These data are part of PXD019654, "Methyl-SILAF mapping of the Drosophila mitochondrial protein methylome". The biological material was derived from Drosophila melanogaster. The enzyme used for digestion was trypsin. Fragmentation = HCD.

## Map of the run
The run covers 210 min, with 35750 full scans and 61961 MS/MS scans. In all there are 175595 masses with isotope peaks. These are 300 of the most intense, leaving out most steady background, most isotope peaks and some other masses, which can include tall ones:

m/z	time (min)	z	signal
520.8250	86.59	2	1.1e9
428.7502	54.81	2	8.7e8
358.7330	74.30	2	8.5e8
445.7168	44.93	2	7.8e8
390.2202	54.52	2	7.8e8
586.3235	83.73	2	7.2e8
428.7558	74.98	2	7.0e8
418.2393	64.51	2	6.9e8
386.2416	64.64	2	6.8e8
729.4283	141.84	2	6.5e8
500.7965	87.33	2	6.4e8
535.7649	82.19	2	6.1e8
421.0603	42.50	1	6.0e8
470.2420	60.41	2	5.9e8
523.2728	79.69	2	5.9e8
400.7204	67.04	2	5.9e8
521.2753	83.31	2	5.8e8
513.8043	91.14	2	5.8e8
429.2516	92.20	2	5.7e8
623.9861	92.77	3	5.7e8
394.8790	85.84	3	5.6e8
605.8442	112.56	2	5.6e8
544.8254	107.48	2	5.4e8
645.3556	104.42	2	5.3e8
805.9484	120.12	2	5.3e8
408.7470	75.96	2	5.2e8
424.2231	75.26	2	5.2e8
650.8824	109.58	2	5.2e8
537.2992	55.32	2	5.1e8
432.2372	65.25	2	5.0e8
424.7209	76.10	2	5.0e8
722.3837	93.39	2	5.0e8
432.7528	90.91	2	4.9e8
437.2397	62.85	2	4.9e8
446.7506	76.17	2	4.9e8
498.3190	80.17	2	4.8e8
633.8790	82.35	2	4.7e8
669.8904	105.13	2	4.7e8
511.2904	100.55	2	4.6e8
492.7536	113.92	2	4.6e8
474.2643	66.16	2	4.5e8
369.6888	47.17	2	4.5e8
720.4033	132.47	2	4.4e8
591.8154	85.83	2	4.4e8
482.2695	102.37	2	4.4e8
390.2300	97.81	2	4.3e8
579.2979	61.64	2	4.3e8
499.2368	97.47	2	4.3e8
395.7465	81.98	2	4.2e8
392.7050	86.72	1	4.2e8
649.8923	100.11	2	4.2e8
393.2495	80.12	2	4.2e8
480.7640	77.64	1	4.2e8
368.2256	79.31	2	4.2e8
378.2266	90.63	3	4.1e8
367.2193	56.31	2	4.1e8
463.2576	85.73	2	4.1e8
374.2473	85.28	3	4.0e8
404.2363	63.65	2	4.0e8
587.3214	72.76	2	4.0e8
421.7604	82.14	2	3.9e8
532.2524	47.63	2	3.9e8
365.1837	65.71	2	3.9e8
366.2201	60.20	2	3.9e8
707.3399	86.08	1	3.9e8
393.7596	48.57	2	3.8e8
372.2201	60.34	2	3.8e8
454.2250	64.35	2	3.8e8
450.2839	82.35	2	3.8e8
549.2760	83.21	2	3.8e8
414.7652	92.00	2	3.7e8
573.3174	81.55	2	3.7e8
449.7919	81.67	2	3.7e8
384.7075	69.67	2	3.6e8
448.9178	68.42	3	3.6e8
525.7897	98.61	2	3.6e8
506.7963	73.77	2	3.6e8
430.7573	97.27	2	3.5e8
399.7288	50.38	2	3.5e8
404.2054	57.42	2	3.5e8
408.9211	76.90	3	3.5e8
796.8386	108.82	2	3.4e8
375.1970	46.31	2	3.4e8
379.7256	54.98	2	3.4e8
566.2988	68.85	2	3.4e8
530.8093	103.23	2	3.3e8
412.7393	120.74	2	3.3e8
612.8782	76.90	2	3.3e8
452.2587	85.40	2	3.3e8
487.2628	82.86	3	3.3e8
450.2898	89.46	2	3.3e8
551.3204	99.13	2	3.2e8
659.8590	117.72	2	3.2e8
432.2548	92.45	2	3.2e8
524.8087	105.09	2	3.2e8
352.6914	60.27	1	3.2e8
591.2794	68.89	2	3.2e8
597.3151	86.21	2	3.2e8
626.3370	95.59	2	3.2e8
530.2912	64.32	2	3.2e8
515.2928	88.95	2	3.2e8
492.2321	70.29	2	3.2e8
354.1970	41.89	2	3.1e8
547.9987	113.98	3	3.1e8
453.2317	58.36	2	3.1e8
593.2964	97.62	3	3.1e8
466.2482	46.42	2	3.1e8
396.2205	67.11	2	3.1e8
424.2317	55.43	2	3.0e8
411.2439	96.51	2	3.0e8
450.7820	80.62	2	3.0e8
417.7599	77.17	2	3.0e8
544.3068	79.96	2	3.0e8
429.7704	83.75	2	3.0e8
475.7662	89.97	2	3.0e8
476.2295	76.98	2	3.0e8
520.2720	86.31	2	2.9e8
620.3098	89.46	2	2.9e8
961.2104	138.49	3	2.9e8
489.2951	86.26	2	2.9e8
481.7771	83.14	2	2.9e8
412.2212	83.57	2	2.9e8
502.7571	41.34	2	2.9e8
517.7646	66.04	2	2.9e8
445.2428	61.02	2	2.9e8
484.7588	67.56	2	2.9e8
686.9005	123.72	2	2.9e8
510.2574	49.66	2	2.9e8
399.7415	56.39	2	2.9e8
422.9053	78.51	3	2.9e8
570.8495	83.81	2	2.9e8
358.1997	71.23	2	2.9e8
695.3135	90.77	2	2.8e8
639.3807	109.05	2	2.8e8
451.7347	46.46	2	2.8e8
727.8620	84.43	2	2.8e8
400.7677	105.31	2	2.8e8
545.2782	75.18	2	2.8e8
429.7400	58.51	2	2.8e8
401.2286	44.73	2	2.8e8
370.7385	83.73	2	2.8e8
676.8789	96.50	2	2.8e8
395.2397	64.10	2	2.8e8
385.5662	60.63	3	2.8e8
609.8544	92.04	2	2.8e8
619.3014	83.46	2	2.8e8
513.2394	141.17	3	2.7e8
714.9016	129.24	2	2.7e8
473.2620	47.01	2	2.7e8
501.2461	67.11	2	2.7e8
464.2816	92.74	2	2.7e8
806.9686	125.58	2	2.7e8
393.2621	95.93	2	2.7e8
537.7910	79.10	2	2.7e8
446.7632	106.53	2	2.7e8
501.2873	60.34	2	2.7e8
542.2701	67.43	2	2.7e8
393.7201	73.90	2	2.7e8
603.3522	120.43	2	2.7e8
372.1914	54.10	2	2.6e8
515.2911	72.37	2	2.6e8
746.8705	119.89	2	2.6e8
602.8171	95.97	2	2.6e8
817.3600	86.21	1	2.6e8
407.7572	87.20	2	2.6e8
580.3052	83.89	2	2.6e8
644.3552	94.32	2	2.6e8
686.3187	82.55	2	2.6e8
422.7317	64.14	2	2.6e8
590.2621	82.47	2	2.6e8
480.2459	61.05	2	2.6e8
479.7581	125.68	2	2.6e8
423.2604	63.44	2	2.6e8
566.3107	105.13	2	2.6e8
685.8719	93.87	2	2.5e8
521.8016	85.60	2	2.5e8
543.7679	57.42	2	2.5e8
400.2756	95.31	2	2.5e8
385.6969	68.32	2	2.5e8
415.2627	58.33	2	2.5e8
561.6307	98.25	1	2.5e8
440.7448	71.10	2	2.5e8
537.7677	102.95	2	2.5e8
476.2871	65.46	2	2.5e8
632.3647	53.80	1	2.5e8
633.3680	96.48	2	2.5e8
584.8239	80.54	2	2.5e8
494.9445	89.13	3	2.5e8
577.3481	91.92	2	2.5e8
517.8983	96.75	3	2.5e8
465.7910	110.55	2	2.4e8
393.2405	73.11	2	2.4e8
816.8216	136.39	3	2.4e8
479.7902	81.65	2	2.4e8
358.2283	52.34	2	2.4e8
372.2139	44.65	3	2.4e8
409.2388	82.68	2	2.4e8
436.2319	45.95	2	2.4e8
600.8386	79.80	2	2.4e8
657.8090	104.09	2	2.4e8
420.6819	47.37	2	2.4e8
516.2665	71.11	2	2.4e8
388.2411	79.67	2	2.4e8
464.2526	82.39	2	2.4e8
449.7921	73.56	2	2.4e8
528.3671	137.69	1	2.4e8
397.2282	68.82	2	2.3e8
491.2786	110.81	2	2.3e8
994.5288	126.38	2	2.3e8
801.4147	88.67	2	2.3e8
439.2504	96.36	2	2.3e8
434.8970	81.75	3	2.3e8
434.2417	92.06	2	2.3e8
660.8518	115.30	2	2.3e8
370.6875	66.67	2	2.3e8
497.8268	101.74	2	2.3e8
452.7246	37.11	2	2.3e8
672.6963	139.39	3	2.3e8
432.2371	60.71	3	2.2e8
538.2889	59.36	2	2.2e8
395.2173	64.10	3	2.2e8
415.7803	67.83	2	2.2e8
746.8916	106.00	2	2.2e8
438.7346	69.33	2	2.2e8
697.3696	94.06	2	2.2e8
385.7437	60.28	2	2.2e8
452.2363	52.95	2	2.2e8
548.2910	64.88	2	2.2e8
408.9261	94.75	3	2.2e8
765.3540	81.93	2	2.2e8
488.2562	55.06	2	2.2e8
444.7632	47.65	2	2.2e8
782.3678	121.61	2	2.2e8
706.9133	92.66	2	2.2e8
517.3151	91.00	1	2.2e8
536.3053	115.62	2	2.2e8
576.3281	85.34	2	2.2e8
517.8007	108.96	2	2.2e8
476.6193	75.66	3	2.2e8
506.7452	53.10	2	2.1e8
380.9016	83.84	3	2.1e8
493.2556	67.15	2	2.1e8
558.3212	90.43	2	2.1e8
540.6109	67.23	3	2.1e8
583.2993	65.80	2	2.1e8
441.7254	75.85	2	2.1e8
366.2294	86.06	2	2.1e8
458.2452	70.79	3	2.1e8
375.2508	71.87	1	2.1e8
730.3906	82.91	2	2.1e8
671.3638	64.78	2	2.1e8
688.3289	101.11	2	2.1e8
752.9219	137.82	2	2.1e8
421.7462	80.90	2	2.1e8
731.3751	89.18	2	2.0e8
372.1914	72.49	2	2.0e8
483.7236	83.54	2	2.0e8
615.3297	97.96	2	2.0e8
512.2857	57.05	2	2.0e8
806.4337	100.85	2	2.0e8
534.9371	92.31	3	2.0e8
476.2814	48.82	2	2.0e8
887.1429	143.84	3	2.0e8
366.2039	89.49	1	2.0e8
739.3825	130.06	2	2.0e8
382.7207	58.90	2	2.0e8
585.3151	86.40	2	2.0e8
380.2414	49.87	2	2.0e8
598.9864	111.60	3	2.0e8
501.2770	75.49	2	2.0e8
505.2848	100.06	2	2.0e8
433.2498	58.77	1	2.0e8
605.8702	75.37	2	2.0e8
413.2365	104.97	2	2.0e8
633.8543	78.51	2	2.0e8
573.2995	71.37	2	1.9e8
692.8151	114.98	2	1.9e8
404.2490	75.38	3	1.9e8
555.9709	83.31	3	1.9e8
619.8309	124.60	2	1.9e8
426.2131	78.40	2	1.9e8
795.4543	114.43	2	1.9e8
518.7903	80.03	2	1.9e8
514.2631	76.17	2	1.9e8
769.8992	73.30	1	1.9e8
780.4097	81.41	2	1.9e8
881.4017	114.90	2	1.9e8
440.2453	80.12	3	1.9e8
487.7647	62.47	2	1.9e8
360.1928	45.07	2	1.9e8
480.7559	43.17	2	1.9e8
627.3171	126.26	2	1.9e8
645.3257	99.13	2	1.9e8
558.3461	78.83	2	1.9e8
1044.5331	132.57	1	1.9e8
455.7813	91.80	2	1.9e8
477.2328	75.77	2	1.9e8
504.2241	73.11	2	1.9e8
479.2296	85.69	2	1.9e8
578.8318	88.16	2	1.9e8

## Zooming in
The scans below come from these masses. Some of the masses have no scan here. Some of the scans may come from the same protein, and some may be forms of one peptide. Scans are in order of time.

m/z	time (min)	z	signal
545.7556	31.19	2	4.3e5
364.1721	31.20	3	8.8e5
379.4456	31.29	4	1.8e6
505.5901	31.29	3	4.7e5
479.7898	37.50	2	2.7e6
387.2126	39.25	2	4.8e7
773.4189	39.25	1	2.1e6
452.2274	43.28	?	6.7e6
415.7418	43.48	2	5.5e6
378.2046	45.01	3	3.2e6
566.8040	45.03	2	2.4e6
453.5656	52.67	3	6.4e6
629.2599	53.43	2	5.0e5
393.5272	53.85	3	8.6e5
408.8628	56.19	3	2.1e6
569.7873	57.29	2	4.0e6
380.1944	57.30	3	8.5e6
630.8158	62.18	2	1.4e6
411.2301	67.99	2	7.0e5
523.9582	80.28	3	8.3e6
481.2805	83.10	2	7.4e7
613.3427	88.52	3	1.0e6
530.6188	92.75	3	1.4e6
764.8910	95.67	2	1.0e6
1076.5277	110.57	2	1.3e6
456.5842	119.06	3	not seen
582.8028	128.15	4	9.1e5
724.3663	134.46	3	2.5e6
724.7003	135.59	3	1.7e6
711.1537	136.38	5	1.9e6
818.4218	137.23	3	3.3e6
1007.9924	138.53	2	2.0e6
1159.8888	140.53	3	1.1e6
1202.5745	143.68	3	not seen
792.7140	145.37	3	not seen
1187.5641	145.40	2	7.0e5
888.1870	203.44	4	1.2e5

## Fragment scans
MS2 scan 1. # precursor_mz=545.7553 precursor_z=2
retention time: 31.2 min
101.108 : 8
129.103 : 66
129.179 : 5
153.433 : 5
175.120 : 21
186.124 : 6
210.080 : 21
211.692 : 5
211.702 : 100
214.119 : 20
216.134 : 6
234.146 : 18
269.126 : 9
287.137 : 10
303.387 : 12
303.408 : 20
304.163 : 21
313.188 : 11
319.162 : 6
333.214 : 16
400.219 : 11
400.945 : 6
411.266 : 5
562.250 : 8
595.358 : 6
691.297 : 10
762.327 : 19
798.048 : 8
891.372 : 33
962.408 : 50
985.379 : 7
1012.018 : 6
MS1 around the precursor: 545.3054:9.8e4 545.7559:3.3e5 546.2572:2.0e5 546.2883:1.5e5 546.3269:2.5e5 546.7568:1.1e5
Interpretation: KAEAEEEER
Assignment confidence: near certain, 99%
From: Putative apoptosis-inducing factor 1, mitochondrial (AIF, Q9VQ79)
Identified fragments:
ion	m/z
y1	175.120
y2	304.163
y4	562.250
y5	691.297
y6	762.327
y7	891.372
y8	962.408
b4	400.219
y2-NH3	287.137
a1	101.108

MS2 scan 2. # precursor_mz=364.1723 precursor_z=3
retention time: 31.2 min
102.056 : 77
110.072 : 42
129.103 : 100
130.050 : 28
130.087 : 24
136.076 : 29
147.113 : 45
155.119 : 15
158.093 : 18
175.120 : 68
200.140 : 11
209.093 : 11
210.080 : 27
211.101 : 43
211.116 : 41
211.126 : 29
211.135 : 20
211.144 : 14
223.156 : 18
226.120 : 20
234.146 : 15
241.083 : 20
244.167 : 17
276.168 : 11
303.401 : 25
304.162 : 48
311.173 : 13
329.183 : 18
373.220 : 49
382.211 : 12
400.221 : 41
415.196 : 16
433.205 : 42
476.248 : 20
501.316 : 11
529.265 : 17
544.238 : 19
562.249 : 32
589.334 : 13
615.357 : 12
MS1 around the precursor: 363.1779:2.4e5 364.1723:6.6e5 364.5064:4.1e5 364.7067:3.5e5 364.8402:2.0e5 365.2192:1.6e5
Same neutral mass as scan 1, at another charge and at about the same time. Shared peaks include that scan's b4, y1, y2 and y4.
Interpretation: KAEAEEEER
Assignment confidence: near certain, 99%
From: Putative apoptosis-inducing factor 1, mitochondrial (AIF, Q9VQ79)
Identified fragments:
ion	m/z
y1	175.120
y2	304.162
y3	433.205
y4	562.249
b2	200.140
b3	329.183
b4	400.221
b5	529.265
y1-NH3	158.093
y3-H2O	415.196
y4-H2O	544.238
b3-H2O	311.173
b4-H2O	382.211
imm. E	102.056

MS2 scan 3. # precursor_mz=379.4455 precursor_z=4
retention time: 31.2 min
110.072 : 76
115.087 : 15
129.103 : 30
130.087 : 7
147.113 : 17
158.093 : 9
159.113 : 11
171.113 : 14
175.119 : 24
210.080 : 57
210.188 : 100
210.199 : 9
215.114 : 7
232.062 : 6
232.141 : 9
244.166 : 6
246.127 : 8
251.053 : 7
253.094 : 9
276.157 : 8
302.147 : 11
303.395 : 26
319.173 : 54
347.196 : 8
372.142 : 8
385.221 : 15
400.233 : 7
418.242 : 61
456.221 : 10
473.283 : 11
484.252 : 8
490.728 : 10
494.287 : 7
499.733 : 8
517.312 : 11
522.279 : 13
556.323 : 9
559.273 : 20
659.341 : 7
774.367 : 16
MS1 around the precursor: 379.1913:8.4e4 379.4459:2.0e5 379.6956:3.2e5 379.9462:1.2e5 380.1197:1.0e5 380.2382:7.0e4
Interpretation: RVEHHDHSVVSGR
Assignment confidence: near certain, 99%
From: Putative apoptosis-inducing factor 1, mitochondrial (AIF, Q9VQ79)
Identified fragments:
ion	m/z
y1	175.119
y2	232.141
y3	319.173
y4	418.242
y5	517.312
b3	385.221
b4	522.279
b5	659.341
b6	774.367
b7^2	456.221
b8^2	499.733
y1-NH3	158.093
y2-NH3	215.114
y3-NH3	302.147
y4-H2O	400.233
b8-H2O^2	490.728
a4	494.287
internal-HD	253.094
imm. H	110.072

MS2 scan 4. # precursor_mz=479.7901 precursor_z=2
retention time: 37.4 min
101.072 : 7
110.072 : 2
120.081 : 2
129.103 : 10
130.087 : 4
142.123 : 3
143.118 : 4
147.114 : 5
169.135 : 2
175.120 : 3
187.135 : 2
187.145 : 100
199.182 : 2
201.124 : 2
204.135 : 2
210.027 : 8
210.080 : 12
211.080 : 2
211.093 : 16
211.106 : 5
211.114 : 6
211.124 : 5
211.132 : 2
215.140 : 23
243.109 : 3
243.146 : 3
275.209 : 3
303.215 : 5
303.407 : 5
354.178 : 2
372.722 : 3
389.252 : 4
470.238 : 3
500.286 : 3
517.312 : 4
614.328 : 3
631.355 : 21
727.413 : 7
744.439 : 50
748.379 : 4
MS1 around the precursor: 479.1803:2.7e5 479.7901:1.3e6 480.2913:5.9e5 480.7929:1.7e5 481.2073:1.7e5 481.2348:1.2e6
Interpretation: TIINQNKK
Assignment confidence: near certain, 99%
From: Putative apoptosis-inducing factor 1, mitochondrial (AIF, Q9VQ79)
Identified fragments:
ion	m/z
y1	147.114
y2	275.209
y3	389.252
y4	517.312
y5	631.355
y6	744.439
y6^2	372.722
b2	215.140
y1-H2O	129.103
y1-NH3	130.087
y4-NH3	500.286
y5-NH3	614.328
y6-NH3	727.413
a2	187.145
internal-NQ	243.109
internal-NK	243.146
internal-INQN	470.238
imm. Q	101.072

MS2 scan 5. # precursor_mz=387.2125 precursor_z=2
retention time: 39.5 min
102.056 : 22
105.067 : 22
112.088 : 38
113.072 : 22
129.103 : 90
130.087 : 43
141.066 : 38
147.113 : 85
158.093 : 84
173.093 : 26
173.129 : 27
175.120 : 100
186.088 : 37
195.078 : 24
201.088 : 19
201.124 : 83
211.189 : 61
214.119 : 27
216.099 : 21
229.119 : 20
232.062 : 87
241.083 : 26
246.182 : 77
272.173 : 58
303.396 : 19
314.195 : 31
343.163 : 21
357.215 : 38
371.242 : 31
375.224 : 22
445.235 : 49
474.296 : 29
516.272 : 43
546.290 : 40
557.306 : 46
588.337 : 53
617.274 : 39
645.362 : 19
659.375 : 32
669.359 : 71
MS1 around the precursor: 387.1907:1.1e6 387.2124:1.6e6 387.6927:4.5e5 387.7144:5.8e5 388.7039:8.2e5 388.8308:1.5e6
Interpretation: NANVEVK
Assignment confidence: near certain, 99%
From: Larval cuticle protein 3 (Lcp3, P07188)
Identified fragments:
ion	m/z
y1	147.113
y2	246.182
y3	375.224
y4	474.296
y5	588.337
y6	659.375
b2	186.088
y1-H2O	129.103
y1-NH3	130.087
y3-H2O	357.215
a2	158.093
internal-NVE	343.163
imm. E	102.056

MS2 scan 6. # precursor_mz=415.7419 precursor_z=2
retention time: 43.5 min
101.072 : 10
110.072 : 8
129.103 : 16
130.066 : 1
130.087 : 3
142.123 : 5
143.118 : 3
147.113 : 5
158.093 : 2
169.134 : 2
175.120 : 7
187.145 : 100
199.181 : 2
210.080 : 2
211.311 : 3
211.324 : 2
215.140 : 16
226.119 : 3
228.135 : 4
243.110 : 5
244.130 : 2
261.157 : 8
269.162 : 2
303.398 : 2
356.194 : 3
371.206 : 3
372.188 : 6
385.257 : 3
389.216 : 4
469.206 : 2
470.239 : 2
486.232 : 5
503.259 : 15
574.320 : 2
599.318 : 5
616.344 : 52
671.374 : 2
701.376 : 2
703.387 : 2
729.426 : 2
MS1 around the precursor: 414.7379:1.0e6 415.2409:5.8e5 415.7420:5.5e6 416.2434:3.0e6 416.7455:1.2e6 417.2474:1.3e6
Against scan 4, the neutral mass is about 128.10 Da lighter. Shared peaks include that scan's b2 and y1. Moved by the same mass: that scan's y3 to 261.157 (y2 here), y4 to 389.216 (y3 here), y5 to 503.259 (y4 here), y6 to 616.344 (y5 here).
Interpretation: TIINQNK
Assignment confidence: near certain, 99%
From: Putative apoptosis-inducing factor 1, mitochondrial (AIF, Q9VQ79)
Identified fragments:
ion	m/z
y1	147.113
y2	261.157
y3	389.216
y4	503.259
y5	616.344
y6	729.426
b2	215.140
y1-H2O	129.103
y1-NH3	130.087
y2-NH3	244.130
y3-H2O	371.206
y3-NH3	372.188
y4-NH3	486.232
y5-NH3	599.318
a2	187.145
internal-IN	228.135
internal-NQ	243.110
internal-INQ	356.194
internal-INQN	470.239
imm. Q	101.072

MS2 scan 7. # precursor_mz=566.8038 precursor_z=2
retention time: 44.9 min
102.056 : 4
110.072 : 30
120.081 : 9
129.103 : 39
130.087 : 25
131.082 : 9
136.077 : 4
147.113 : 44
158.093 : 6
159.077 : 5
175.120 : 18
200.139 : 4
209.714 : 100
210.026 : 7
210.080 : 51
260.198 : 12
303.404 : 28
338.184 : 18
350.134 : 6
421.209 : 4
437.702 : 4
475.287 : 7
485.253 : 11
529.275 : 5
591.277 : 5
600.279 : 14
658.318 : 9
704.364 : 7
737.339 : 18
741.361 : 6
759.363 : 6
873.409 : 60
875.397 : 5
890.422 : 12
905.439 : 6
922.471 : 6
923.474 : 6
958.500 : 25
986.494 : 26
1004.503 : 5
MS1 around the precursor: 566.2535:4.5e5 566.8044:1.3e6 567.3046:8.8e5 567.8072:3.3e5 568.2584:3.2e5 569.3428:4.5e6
Interpretation: SAVRDETNLK
Assignment confidence: near certain, 99%
From: Putative apoptosis-inducing factor 1, mitochondrial (AIF, Q9VQ79)
Identified fragments:
ion	m/z
y1	147.113
y2	260.198
y4	475.287
b2	159.077
b5	529.275
b6	658.318
b7	759.363
b8	873.409
b9	986.494
y1-H2O	129.103
y1-NH3	130.087
b7-H2O	741.361
a2	131.082
a9	958.500
imm. E	102.056

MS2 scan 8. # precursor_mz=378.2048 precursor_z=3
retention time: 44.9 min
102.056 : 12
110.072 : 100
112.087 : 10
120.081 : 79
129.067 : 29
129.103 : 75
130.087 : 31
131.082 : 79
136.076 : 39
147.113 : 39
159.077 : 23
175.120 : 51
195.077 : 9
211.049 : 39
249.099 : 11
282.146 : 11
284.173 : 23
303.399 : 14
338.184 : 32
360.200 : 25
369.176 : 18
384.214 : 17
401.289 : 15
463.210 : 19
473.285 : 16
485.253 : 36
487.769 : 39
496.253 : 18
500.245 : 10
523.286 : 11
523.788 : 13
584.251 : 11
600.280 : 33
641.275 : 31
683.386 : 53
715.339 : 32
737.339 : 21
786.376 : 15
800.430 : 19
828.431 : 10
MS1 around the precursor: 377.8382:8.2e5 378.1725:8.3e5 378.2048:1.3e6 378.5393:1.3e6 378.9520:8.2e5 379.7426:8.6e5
Interpretation: SAVRDETNLK
Assignment confidence: very likely, 90%
From: Putative apoptosis-inducing factor 1, mitochondrial (AIF, Q9VQ79)
Identified fragments:
ion	m/z
y1	147.113
y8^2	487.769
y9^2	523.286
b2	159.077
y1-H2O	129.103
y1-NH3	130.087
a2	131.082
imm. E	102.056
imm. R-NH3	112.087
y9^2 isotope	523.788

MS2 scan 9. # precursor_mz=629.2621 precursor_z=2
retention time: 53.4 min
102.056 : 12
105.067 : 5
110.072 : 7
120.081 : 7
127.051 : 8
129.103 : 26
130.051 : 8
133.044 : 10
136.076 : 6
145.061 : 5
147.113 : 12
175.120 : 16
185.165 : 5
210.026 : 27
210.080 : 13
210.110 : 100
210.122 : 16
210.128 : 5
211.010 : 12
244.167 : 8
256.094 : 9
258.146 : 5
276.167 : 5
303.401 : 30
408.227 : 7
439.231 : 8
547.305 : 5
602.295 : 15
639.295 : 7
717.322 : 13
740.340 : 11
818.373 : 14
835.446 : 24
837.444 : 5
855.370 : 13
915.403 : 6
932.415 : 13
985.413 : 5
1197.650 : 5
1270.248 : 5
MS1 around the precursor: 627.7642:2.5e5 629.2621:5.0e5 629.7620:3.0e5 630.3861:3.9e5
Interpretation: GSEEDTC(+57.02)ANFK
Assignment confidence: near certain, 99%
From: RE10908p (Dmel\CG8613, Q5BIA9)
Identified fragments:
ion	m/z
y1	147.113
y3	408.227
y5	639.295
y6	740.340
y7	855.370
b2	145.061
y1-H2O	129.103
b2-H2O	127.051
b3-H2O	256.094
imm. E	102.056
imm. F	120.081
imm. C(cam)	133.044

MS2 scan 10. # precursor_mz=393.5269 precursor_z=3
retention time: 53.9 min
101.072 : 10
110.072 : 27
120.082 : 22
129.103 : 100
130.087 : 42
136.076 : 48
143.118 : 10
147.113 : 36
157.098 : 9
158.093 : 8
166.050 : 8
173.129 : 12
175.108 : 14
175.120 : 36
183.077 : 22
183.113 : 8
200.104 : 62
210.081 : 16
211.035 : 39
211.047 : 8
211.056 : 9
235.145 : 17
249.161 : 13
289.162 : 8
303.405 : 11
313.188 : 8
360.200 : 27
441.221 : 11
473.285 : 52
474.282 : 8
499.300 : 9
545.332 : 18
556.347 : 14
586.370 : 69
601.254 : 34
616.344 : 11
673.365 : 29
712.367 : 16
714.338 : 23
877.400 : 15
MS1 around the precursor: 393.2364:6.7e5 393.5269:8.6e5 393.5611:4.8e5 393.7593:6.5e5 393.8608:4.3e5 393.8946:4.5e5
Interpretation: TTVYIC(+57.02)HER
Assignment confidence: near certain, 99%
From: RE10908p (Dmel\CG8613, Q5BIA9)
Identified fragments:
ion	m/z
y1	175.120
y3	441.221
y4	601.254
y5	714.338
y6	877.400
y1-NH3	158.093
a2	175.108
imm. H	110.072
imm. Y	136.076

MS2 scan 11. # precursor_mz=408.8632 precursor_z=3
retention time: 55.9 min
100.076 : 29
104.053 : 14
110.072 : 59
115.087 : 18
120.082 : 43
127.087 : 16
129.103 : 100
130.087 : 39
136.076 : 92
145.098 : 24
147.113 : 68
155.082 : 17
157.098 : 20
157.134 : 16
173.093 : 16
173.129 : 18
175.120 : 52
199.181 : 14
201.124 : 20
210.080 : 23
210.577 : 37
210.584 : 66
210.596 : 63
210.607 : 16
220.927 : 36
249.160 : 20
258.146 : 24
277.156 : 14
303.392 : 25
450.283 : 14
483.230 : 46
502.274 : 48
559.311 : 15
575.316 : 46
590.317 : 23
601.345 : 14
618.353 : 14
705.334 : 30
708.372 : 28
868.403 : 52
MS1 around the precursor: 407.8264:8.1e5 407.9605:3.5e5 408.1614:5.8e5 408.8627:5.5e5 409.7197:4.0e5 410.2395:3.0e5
Interpretation: ATSPC(+57.02)EEFKR
Assignment confidence: near certain, 99%
From: Putative apoptosis-inducing factor 1, mitochondrial (AIF, Q9VQ79)
Identified fragments:
ion	m/z
y1	175.120
y3	450.283
y5	708.372
y6	868.403
y7^2	483.230
b2	173.093
b2-H2O	155.082
a2	145.098
imm. F	120.082

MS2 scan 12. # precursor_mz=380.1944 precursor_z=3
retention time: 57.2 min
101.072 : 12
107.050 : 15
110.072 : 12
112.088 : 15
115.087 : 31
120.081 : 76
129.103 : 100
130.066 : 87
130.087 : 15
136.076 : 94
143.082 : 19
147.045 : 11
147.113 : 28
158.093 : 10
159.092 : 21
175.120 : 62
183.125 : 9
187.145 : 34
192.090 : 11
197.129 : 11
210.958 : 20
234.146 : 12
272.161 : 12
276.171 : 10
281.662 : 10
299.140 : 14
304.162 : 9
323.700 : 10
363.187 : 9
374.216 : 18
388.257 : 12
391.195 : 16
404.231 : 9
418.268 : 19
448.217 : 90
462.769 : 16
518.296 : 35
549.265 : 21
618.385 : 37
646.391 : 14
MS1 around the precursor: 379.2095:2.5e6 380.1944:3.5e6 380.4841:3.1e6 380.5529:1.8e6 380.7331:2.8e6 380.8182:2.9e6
Interpretation: FKQWTGSER
Assignment confidence: near certain, 99%
From: Putative apoptosis-inducing factor 1, mitochondrial (AIF, Q9VQ79)
Identified fragments:
ion	m/z
y1	175.120
y2	304.162
y3	391.195
y4	448.217
y5	549.265
b2	276.171
b3	404.231
y1-NH3	158.093
imm. Q	101.072
imm. R-NH3	112.088
imm. F	120.081
imm. W	159.092

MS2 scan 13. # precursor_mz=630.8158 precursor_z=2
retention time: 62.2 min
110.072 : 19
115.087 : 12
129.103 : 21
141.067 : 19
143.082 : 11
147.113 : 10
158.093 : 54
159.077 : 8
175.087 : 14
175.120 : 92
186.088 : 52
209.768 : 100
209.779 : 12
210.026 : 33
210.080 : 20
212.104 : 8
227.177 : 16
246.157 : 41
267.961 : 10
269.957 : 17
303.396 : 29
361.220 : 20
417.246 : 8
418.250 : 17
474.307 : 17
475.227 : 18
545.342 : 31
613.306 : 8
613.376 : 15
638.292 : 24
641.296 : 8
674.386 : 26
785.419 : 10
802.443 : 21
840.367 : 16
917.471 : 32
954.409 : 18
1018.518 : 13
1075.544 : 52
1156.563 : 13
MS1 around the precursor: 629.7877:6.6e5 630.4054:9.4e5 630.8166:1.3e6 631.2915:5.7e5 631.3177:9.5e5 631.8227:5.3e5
Interpretation: NAGTDQEALSVR
Assignment confidence: near certain, 99%
From: Cuticular protein 65Av (Cpr65Av, Q8I0P8)
Identified fragments:
ion	m/z
y1	175.120
y3	361.220
y4	474.307
y5	545.342
y6	674.386
y7	802.443
y8	917.471
y9	1018.518
y10	1075.544
b2	186.088
y7-NH3	785.419
a2	158.093
internal-GT-H2O	141.067
internal-GT	159.077

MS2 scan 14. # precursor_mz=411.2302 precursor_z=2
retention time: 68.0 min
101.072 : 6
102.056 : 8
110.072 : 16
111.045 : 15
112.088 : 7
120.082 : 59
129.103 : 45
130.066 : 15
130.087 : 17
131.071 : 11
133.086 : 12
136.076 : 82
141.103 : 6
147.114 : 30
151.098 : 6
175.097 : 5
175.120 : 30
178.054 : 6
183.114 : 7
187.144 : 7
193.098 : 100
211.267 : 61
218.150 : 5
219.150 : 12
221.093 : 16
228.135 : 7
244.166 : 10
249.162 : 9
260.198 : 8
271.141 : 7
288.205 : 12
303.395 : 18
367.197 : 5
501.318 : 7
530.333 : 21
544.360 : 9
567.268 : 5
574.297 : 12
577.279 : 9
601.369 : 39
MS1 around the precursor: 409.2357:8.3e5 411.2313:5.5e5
Interpretation: GYAGVNLK
Assignment confidence: very likely, 95%
From: Regucalcin (smp-30, H8F4T3)
Identified fragments:
ion	m/z
y1	147.114
y2	260.198
y5	530.333
y6	601.369
b2	221.093
y1-H2O	129.103
y1-NH3	130.087
a2	193.098
internal-NL	228.135
internal-GVN	271.141
imm. Y	136.076

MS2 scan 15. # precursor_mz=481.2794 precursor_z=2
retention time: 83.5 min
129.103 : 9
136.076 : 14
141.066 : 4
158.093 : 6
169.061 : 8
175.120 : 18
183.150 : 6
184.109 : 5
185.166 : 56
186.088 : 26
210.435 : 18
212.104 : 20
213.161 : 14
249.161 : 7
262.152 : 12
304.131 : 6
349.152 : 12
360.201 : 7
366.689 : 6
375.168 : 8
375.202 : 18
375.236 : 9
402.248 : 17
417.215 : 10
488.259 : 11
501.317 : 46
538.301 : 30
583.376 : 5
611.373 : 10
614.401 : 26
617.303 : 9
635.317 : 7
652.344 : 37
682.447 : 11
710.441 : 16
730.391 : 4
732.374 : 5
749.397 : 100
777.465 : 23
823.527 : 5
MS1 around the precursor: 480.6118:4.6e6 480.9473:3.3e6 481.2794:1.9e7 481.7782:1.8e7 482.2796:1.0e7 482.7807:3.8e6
Interpretation: VLPNYLSR
Assignment confidence: near certain, 99%
From: Putative apoptosis-inducing factor 1, mitochondrial (AIF, Q9VQ79)
Identified fragments:
ion	m/z
y1	175.120
y2	262.152
y3	375.236
y4	538.301
y5	652.344
y6	749.397
y6^2	375.202
b2	213.161
y1-NH3	158.093
y5-NH3	635.317
y6-NH3	732.374
y6-NH3^2	366.689
a2	185.166
internal-PN-CO	184.109
internal-PN	212.104
internal-PNY	375.168
imm. Y	136.076

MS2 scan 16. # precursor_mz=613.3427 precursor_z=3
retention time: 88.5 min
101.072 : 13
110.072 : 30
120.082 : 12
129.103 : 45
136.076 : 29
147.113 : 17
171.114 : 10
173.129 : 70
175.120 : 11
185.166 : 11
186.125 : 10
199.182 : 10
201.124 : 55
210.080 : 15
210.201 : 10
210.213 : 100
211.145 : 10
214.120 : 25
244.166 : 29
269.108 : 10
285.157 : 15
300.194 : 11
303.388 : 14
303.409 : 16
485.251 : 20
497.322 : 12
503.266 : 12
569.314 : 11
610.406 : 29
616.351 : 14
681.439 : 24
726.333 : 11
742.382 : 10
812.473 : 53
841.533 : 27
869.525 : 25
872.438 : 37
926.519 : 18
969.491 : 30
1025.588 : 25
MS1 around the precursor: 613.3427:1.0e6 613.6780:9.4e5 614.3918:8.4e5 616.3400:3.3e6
Interpretation: RLVAGLATSPPSSEDLPK
Assignment confidence: very likely, 90%
From: Putative apoptosis-inducing factor 1, mitochondrial (AIF, Q9VQ79)
Identified fragments:
ion	m/z
y1	147.113
y2	244.166
y8	872.438
y9	969.491
y9^2	485.251
b5	497.322
b6	610.406
b7	681.439
b9	869.525
y1-H2O	129.103
a9	841.533

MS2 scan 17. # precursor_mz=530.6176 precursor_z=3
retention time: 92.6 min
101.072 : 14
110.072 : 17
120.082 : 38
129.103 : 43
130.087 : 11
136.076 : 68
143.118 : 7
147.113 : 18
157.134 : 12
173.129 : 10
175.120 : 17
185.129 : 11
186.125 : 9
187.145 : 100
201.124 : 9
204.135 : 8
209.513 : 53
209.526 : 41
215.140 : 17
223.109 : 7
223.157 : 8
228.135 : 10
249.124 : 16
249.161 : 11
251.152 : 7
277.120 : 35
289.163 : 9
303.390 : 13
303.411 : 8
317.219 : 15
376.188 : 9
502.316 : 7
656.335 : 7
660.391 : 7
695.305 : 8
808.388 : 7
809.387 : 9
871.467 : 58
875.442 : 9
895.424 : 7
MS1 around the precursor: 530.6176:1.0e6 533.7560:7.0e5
Interpretation: TLFEVQPDLKENR with an M+1 precursor
Assignment confidence: toss-up, 40%
Other possibilities: something unlisted - toss-up, 60%
From: Regucalcin (smp-30, H8F4T3), if the peptide is right
Identified fragments:
ion	m/z
y1	175.120
y2	289.163
y7	871.467
b2	215.140
a2	187.145
internal-FEV	376.188
imm. Q	101.072
imm. F	120.082

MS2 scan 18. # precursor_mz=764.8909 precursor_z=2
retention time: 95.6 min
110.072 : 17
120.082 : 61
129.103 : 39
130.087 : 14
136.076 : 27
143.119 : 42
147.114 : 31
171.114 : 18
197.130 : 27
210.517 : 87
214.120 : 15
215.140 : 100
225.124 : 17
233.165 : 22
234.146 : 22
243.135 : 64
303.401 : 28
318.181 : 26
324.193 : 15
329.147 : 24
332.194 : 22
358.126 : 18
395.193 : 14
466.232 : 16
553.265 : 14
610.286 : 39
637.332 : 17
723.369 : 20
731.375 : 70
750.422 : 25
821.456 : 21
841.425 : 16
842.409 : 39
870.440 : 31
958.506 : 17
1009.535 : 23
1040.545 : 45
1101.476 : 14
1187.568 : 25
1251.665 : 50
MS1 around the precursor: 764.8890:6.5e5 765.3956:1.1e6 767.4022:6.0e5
Interpretation: ELVNDVQPD(-18.01)GFVSK
Assignment confidence: long shot, 35%
Other possibilities: something unlisted - likely, 65%
From: Larval cuticle protein 3 (Lcp3, P07188), if the peptide is right
Identified fragments:
ion	m/z
y1	147.114
y2	234.146
y7	731.375
y9	958.506
y11	1187.568
b2	243.135
y1-H2O	129.103
y1-NH3	130.087
y8-H2O	841.425
y8-NH3	842.409
b2-H2O	225.124
b3-H2O	324.193
b5-H2O	553.265
a2	215.140
internal-VN	214.120
internal-VND	329.147
imm. F	120.082

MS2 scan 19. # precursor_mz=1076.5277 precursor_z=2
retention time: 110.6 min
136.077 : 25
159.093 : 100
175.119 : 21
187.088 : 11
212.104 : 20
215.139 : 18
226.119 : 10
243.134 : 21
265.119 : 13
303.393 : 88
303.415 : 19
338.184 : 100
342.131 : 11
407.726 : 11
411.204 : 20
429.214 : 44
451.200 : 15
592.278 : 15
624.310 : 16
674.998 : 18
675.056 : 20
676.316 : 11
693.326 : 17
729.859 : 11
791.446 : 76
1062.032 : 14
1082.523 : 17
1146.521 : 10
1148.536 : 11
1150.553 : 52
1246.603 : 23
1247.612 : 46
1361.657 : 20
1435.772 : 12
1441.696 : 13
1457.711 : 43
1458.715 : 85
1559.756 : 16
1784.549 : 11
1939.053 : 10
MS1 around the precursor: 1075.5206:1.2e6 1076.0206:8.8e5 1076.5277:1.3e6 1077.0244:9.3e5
Interpretation: ELWYTPNPNEDPIKDYR with an M+2 precursor
Assignment confidence: very likely, 95%
From: Putative apoptosis-inducing factor 1, mitochondrial (AIF, Q9VQ79)
Identified fragments:
ion	m/z
y1	175.119
y2	338.184
y6	791.446
y10	1246.603
y12	1457.711
b2	243.134
b3	429.214
b4	592.278
b5	693.326
b3-H2O	411.204
a2	215.139
internal-PN	212.104
internal-YT	265.119
internal-EDP	342.131
internal-WYT	451.200
imm. Y	136.077
imm. W	159.093
y10 isotope	1247.612
y12 isotope	1458.715

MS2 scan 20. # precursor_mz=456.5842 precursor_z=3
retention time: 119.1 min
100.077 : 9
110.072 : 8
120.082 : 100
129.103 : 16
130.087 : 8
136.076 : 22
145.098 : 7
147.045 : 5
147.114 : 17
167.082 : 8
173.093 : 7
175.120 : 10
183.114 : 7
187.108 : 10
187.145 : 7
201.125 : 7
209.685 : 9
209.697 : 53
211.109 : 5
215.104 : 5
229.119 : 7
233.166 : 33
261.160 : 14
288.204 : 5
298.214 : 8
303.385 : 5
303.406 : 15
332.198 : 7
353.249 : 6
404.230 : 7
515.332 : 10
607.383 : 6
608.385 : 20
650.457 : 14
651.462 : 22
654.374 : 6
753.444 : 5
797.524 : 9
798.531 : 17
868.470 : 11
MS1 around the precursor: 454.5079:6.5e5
Interpretation: ATLDVDVLHWAK
Assignment confidence: near certain, 99%
From: RE10908p (Dmel\CG8613, Q5BIA9)
Identified fragments:
ion	m/z
y1	147.114
y3	404.230
y5	654.374
y6	753.444
y7	868.470
b2	173.093
y1-H2O	129.103
y1-NH3	130.087
y2-NH3	201.125
a2	145.098
imm. H	110.072

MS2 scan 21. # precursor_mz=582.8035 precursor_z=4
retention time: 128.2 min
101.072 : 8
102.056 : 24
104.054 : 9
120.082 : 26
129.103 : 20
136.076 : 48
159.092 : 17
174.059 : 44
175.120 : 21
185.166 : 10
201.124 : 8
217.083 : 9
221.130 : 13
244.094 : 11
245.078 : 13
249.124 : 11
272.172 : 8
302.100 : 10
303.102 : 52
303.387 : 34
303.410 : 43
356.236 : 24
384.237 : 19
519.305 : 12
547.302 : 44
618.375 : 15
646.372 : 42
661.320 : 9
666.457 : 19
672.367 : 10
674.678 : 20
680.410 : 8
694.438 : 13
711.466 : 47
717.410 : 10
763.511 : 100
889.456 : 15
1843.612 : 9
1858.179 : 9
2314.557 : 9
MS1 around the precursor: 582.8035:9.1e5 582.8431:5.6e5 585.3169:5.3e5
Interpretation: RNLYVAGDASC(+57.02)FFDPLLGRR with an M+1 precursor
Assignment confidence: very likely, 90%
From: Putative apoptosis-inducing factor 1, mitochondrial (AIF, Q9VQ79)
Identified fragments:
ion	m/z
y1	175.120
y6	711.466
y6^2	356.236
b3	384.237
b4	547.302
b5	646.372
b6	717.410
b8	889.456
y6-NH3	694.438
a4	519.305
a5	618.375
internal-AGD	244.094
imm. F	120.082
imm. Y	136.076

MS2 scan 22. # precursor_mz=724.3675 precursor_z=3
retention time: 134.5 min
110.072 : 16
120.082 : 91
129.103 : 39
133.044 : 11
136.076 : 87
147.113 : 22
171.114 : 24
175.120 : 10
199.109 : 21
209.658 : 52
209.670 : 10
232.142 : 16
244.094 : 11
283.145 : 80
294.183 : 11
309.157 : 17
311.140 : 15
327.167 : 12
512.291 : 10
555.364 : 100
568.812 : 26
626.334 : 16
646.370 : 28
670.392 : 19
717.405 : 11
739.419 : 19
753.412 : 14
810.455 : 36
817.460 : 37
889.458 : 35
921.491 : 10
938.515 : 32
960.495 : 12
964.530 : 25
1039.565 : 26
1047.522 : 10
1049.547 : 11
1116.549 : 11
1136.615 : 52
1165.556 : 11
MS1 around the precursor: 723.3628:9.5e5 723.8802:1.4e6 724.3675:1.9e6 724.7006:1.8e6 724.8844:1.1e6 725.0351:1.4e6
Interpretation: RNLYVAGDASC(+57.02)FFDPLLGR
Assignment confidence: near certain, 99%
From: Putative apoptosis-inducing factor 1, mitochondrial (AIF, Q9VQ79)
Identified fragments:
ion	m/z
y1	175.120
y2	232.142
y5	555.364
y6	670.392
y7	817.460
y8	964.530
b5	646.370
b6	717.405
b8	889.458
b9	960.495
b10	1047.522
internal-VA	171.114
internal-AGD	244.094
imm. F	120.082
imm. C(cam)	133.044
imm. Y	136.076

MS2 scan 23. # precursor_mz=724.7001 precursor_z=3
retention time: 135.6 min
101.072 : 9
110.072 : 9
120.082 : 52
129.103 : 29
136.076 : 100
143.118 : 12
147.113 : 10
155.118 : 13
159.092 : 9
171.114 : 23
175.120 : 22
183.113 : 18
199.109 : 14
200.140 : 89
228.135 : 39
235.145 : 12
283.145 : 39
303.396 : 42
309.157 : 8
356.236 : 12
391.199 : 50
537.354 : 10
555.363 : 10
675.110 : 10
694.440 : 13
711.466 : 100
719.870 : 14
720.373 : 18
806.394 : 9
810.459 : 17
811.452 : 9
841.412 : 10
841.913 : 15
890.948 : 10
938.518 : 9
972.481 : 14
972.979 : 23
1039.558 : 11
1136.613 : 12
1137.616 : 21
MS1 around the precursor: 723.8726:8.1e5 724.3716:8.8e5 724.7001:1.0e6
Interpretation: NLYVAGDASC(+57.02)FFDPLLGRR with an M+1 precursor
Assignment confidence: very likely, 90%
From: Putative apoptosis-inducing factor 1, mitochondrial (AIF, Q9VQ79)
Identified fragments:
ion	m/z
y1	175.120
y6	711.466
y6^2	356.236
y12^2	719.870
y15^2	841.412
y16^2	890.948
y17^2	972.481
b2	228.135
b3	391.199
y6-NH3	694.440
a2	200.140
internal-VA-CO	143.118
internal-VA	171.114
internal-PLLGR	537.354
imm. F	120.082
imm. Y	136.076
y12^2 isotope	720.373
y15^2 isotope	841.913
y17^2 isotope	972.979

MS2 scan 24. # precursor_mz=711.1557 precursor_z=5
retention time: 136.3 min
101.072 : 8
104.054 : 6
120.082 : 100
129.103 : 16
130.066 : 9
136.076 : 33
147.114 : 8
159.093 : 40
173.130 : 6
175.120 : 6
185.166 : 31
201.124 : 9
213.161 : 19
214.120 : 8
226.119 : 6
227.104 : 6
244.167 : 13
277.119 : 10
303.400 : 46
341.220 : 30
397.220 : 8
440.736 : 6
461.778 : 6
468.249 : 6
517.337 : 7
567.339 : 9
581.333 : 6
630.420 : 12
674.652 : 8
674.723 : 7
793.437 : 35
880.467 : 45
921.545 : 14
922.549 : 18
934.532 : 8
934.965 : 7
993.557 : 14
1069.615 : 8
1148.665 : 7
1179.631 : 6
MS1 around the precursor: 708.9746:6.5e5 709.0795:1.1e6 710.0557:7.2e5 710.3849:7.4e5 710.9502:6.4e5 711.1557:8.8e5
Interpretation: LVLDDGSASSATGDIHGNIDGVFEWISPEGVHVR with an M+2 precursor
Assignment confidence: toss-up, 55%
Other possibilities: something unlisted - toss-up, 45%
From: Larval cuticle protein 3 (Lcp3, P07188), if the peptide is right
Identified fragments:
ion	m/z
y1	175.120
y5	567.339
y7	793.437
y7^2	397.220
y8	880.467
y8^2	440.736
y9	993.557
y10	1179.631
b2	213.161
a2	185.166
internal-IS-CO	173.130
internal-IS	201.124
internal-PE	227.104
internal-FE	277.119
imm. F	120.082
imm. W	159.093

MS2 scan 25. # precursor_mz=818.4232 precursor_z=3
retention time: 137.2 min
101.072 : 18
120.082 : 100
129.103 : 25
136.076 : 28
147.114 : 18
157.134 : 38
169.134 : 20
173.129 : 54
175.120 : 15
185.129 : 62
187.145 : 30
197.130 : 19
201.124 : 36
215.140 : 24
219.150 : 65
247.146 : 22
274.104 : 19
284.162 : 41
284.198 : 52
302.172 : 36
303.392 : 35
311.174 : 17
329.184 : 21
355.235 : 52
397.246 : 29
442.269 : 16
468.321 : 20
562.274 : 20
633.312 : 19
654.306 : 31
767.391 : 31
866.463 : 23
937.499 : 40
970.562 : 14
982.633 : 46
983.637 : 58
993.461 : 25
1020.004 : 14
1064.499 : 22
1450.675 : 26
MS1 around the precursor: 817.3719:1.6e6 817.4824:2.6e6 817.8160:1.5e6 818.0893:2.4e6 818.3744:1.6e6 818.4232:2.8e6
Interpretation: SITIVGNGFIGSELAC(+57.02)SLAHYSR with an M+1 precursor
Assignment confidence: likely, 65%
Other possibilities: SITIVGN(+0.98)GFIGSELAC(+57.02)SLAHYSR - long shot, 20%
A deamidated peptide is hard to tell from a heavier isotope of the unmodified one.
From: Putative apoptosis-inducing factor 1, mitochondrial (AIF, Q9VQ79)
Identified fragments under the best match:
ion	m/z
y1	175.120
y4	562.274
y5	633.312
y8	993.461
y9	1064.499
y13	1450.675
b2	201.124
b3	302.172
b3-H2O	284.162
b4-H2O	397.246
a2	173.129
internal-GSE	274.104
imm. F	120.082
imm. Y	136.076

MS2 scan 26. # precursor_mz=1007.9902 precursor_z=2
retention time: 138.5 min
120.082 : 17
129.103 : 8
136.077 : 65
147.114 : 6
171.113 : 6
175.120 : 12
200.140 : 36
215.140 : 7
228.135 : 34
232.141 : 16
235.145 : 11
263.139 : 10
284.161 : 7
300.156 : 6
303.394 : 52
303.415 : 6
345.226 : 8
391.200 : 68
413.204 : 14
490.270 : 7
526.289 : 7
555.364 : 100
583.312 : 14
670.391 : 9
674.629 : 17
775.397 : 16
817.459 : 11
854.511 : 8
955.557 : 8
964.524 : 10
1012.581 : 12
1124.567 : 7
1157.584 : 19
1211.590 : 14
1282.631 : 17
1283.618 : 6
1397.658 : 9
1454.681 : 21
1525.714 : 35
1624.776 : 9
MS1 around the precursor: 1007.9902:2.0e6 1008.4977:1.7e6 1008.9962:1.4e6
Compared with scan 22, the neutral mass is about 156.11 Da lighter. The peaks in common include that scan's y1, y2, y5, y6, y7 and y8.
Interpretation: NLYVAGDASC(+57.02)FFDPLLGR
Assignment confidence: near certain, 99%
From: Putative apoptosis-inducing factor 1, mitochondrial (AIF, Q9VQ79)
Identified fragments:
ion	m/z
y1	175.120
y2	232.141
y3	345.226
y5	555.364
y6	670.391
y7	817.459
y8	964.524
y9	1124.567
y10	1211.590
y11	1282.631
y12	1397.658
y13	1454.681
y14	1525.714
y15	1624.776
b2	228.135
b3	391.200
b4	490.270
a2	200.140
internal-VA	171.113
internal-YV-CO	235.145
internal-YV	263.139
imm. F	120.082
imm. Y	136.077

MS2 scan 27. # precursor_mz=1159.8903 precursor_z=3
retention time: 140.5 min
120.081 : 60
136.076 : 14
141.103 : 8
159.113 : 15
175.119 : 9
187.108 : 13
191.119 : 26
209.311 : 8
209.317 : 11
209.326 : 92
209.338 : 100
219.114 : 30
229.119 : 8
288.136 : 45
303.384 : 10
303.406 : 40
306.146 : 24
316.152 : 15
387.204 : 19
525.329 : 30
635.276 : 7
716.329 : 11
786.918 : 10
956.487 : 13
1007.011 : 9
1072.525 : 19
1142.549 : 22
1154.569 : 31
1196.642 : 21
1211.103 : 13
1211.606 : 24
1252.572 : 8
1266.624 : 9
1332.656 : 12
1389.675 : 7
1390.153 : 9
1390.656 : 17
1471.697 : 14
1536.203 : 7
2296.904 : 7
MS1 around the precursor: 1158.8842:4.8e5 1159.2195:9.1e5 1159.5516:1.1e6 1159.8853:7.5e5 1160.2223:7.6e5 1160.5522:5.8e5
Interpretation: FASVEYDDQ(+0.98)LYMTPQDFLDSVVEQEPRPR with an M+2 precursor
Assignment confidence: very likely, 85%
Other possibilities: FASVEYDDQLYMTPQDFLDSVVEQEPRPR with an M+3 precursor - long shot, 5%
A deamidated peptide is hard to tell from a heavier isotope of the unmodified one.
From: Mitochondrial calcium uptake 3, isoform D (MICU3, A0A0B4KHF1)
Identified fragments under the best match:
ion	m/z
y1	175.119
y4	525.329
y10	1196.642
y16^2	956.487
y17^2	1007.011
y18^2	1072.525
y22^2	1332.656
y23^2	1390.153
y24^2	1471.697
y25^2	1536.203
b2	219.114
b3	306.146
y21-NH3^2	1266.624
b3-H2O	288.136
b4-H2O	387.204
a2	191.119
internal-SV-CO	159.113
internal-SV	187.108
internal-VE	229.119
internal-SVE	316.152
internal-PQDFLD	716.329
imm. F	120.081
imm. Y	136.076
y23^2 isotope	1390.656

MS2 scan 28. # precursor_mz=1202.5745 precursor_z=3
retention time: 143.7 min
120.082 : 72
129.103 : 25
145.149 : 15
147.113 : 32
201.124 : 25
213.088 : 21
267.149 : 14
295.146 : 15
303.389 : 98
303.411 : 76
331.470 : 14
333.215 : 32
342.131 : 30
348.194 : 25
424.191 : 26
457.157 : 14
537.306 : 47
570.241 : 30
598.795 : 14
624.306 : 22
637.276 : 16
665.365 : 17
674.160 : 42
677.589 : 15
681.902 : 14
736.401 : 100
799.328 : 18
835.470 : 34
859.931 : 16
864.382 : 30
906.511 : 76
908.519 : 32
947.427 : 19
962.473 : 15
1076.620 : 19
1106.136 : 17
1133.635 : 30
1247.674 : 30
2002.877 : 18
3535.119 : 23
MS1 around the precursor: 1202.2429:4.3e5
Interpretation: SLFFEPDEFFIDPEDLDDNANGGIAVAQGFSVK with an M+2 precursor
Assignment confidence: very likely, 85%
Other possibilities: something unlisted - long shot, 15%
From: Putative apoptosis-inducing factor 1, mitochondrial (AIF, Q9VQ79)
Identified fragments:
ion	m/z
y1	147.113
y3	333.215
y5	537.306
y6	665.365
y7	736.401
y8	835.470
y9	906.511
y11	1076.620
y12	1133.635
y13	1247.674
b2	201.124
b3	348.194
b5	624.306
y1-H2O	129.103
b8-H2O	947.427
internal-PD	213.088
internal-FF-CO	267.149
internal-FF	295.146
internal-EPD	342.131
internal-FFE	424.191
internal-DPED	457.157
internal-PEDLD	570.241
imm. F	120.082

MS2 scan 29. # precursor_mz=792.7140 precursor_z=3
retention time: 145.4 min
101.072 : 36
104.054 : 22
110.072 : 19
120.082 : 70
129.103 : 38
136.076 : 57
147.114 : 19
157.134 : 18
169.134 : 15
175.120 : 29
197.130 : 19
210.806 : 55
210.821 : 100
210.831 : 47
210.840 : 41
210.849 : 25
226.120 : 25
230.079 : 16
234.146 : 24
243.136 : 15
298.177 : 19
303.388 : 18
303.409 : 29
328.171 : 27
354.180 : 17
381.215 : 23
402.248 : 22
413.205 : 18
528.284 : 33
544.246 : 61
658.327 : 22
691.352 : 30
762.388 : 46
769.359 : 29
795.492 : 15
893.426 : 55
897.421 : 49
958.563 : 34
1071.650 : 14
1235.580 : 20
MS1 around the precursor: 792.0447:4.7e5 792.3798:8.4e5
Interpretation: MPVTDPQQLEDNLMAYFFSK with an M+2 precursor
Assignment confidence: near certain, 99%
From: RE10908p (Dmel\CG8613, Q5BIA9)
Identified fragments:
ion	m/z
y1	147.114
y2	234.146
y3	381.215
y4	528.284
y5	691.352
y6	762.388
y7	893.426
y10	1235.580
b3	328.171
b5	544.246
b7	769.359
b8	897.421
y1-H2O	129.103
internal-PV-CO	169.134
internal-PV	197.130
internal-PQ	226.120
internal-DN	230.079
internal-LE	243.136
internal-PVT	298.177
internal-PQQ	354.180
internal-PVTD	413.205
imm. Q	101.072
imm. M	104.054
imm. F	120.082
imm. Y	136.076

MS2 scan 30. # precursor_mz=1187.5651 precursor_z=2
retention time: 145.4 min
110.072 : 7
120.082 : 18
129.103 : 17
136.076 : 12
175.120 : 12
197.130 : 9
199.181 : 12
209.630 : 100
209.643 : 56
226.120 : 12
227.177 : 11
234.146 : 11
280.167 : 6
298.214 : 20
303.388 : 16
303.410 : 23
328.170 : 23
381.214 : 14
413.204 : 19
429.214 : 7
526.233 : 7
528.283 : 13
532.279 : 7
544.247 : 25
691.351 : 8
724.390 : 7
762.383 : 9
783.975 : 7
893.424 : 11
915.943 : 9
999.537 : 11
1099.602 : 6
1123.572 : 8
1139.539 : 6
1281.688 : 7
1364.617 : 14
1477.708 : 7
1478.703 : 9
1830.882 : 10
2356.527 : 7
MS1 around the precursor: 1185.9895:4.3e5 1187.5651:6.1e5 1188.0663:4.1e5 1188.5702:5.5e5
Interpretation: MPVTDPQQLEDNLMAYFFSK
Assignment confidence: near certain, 99%
From: RE10908p (Dmel\CG8613, Q5BIA9)
Identified fragments:
ion	m/z
y2	234.146
y3	381.214
y4	528.283
y5	691.351
y6	762.383
y7	893.424
y11	1364.617
y12	1477.708
y15	1830.882
y15^2	915.943
b3	328.170
b4	429.214
b5	544.247
b10	1139.539
y1-H2O	129.103
b5-H2O	526.233
internal-PVTD	413.204
imm. F	120.082
imm. Y	136.076
y12 isotope	1478.703

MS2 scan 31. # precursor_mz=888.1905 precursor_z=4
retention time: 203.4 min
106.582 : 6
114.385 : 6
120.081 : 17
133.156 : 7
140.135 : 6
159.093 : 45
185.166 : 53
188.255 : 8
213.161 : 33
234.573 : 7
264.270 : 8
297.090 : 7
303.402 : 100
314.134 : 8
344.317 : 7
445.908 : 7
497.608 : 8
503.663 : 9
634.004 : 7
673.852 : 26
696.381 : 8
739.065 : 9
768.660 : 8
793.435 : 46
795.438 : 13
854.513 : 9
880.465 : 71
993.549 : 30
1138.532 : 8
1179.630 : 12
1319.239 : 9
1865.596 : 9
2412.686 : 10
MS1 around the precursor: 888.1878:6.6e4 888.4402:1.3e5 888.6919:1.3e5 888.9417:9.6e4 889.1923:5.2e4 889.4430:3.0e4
Interpretation: LVLDDGSASSATGDIHGNIDGVFEWISPEGVHVR
Assignment confidence: toss-up, 60%
Other possibilities: something unlisted - toss-up, 40%
From: Larval cuticle protein 3 (Lcp3, P07188), if the peptide is right
Identified fragments:
ion	m/z
y6	696.381
y7	793.435
y8	880.465
y9	993.549
y10	1179.630
b2	213.161
a2	185.166
internal-SPE	314.134
imm. F	120.081
imm. W	159.093

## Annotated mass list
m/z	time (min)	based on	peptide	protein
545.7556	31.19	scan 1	KAEAEEEER	AIF
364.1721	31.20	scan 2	KAEAEEEER	AIF
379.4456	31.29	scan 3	RVEHHDHSVVSGR	AIF
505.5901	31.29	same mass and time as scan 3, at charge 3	RVEHHDHSVVSGR	AIF
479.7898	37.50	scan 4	TIINQNKK	AIF
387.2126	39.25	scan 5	NANVEVK	Lcp3
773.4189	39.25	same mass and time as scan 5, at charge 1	NANVEVK	Lcp3
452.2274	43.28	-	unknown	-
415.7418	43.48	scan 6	TIINQNK	AIF
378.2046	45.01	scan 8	SAVRDETNLK	AIF
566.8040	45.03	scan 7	SAVRDETNLK	AIF
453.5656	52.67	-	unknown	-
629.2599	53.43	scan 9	GSEEDTC(+57.02)ANFK	RE10908p (Q5BIA9)
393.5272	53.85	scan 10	TTVYIC(+57.02)HER	RE10908p (Q5BIA9)
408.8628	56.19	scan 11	ATSPC(+57.02)EEFKR	AIF
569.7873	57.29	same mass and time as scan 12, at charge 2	FKQWTGSER	AIF
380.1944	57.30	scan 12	FKQWTGSER	AIF
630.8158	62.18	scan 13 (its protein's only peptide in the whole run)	NAGTDQEALSVR	Cpr65Av (rests on one peptide)
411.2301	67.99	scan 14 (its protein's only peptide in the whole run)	GYAGVNLK	smp-30 (rests on one peptide)
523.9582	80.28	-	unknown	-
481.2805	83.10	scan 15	VLPNYLSR	AIF
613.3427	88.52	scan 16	RLVAGLATSPPSSEDLPK	AIF
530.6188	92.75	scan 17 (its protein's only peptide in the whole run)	TLFEVQPDLKENR with an M+1 precursor (only a guess)	smp-30, if the peptide is right (rests on one peptide)
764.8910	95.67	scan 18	ELVNDVQPD(-18.01)GFVSK (only a guess)	Lcp3, if the peptide is right
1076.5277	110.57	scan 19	ELWYTPNPNEDPIKDYR with an M+2 precursor	AIF
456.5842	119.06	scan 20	ATLDVDVLHWAK	RE10908p (Q5BIA9)
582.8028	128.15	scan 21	RNLYVAGDASC(+57.02)FFDPLLGRR with an M+1 precursor	AIF
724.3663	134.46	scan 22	RNLYVAGDASC(+57.02)FFDPLLGR	AIF
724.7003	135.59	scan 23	NLYVAGDASC(+57.02)FFDPLLGRR with an M+1 precursor	AIF
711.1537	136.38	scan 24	LVLDDGSASSATGDIHGNIDGVFEWISPEGVHVR with an M+2 precursor (uncertain)	Lcp3, if the peptide is right
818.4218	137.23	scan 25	SITIVGNGFIGSELAC(+57.02)SLAHYSR with an M+1 precursor (uncertain)	AIF
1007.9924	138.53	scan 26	NLYVAGDASC(+57.02)FFDPLLGR	AIF
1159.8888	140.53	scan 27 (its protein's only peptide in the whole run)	FASVEYDDQ(+0.98)LYMTPQDFLDSVVEQEPRPR with an M+2 precursor	MICU3 (rests on one peptide)
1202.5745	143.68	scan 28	SLFFEPDEFFIDPEDLDDNANGGIAVAQGFSVK with an M+2 precursor	AIF
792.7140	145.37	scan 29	MPVTDPQQLEDNLMAYFFSK with an M+2 precursor	RE10908p (Q5BIA9)
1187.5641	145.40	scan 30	MPVTDPQQLEDNLMAYFFSK	RE10908p (Q5BIA9)
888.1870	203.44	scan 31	LVLDDGSASSATGDIHGNIDGVFEWISPEGVHVR (uncertain)	Lcp3, if the peptide is right

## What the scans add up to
- Scans 1, 2, 3, 4, 6, 7, 8, 11, 12, 15, 16, 19, 21, 22, 23, 25, 26 and 28: 16 peptides of Putative apoptosis-inducing factor 1, mitochondrial (AIF, Q9VQ79). These scans cover residues 149-158, 225-233, 236-253, 301-359, 427-449, 469-476, 497-506, 557-589 and 717-724 of its 739 residues.
- Scans 9, 10, 20, 29 and 30: 4 peptides of RE10908p (Dmel\CG8613, Q5BIA9). These scans cover residues 476-486, 609-620, 775-783 and 787-806 of its 808 residues.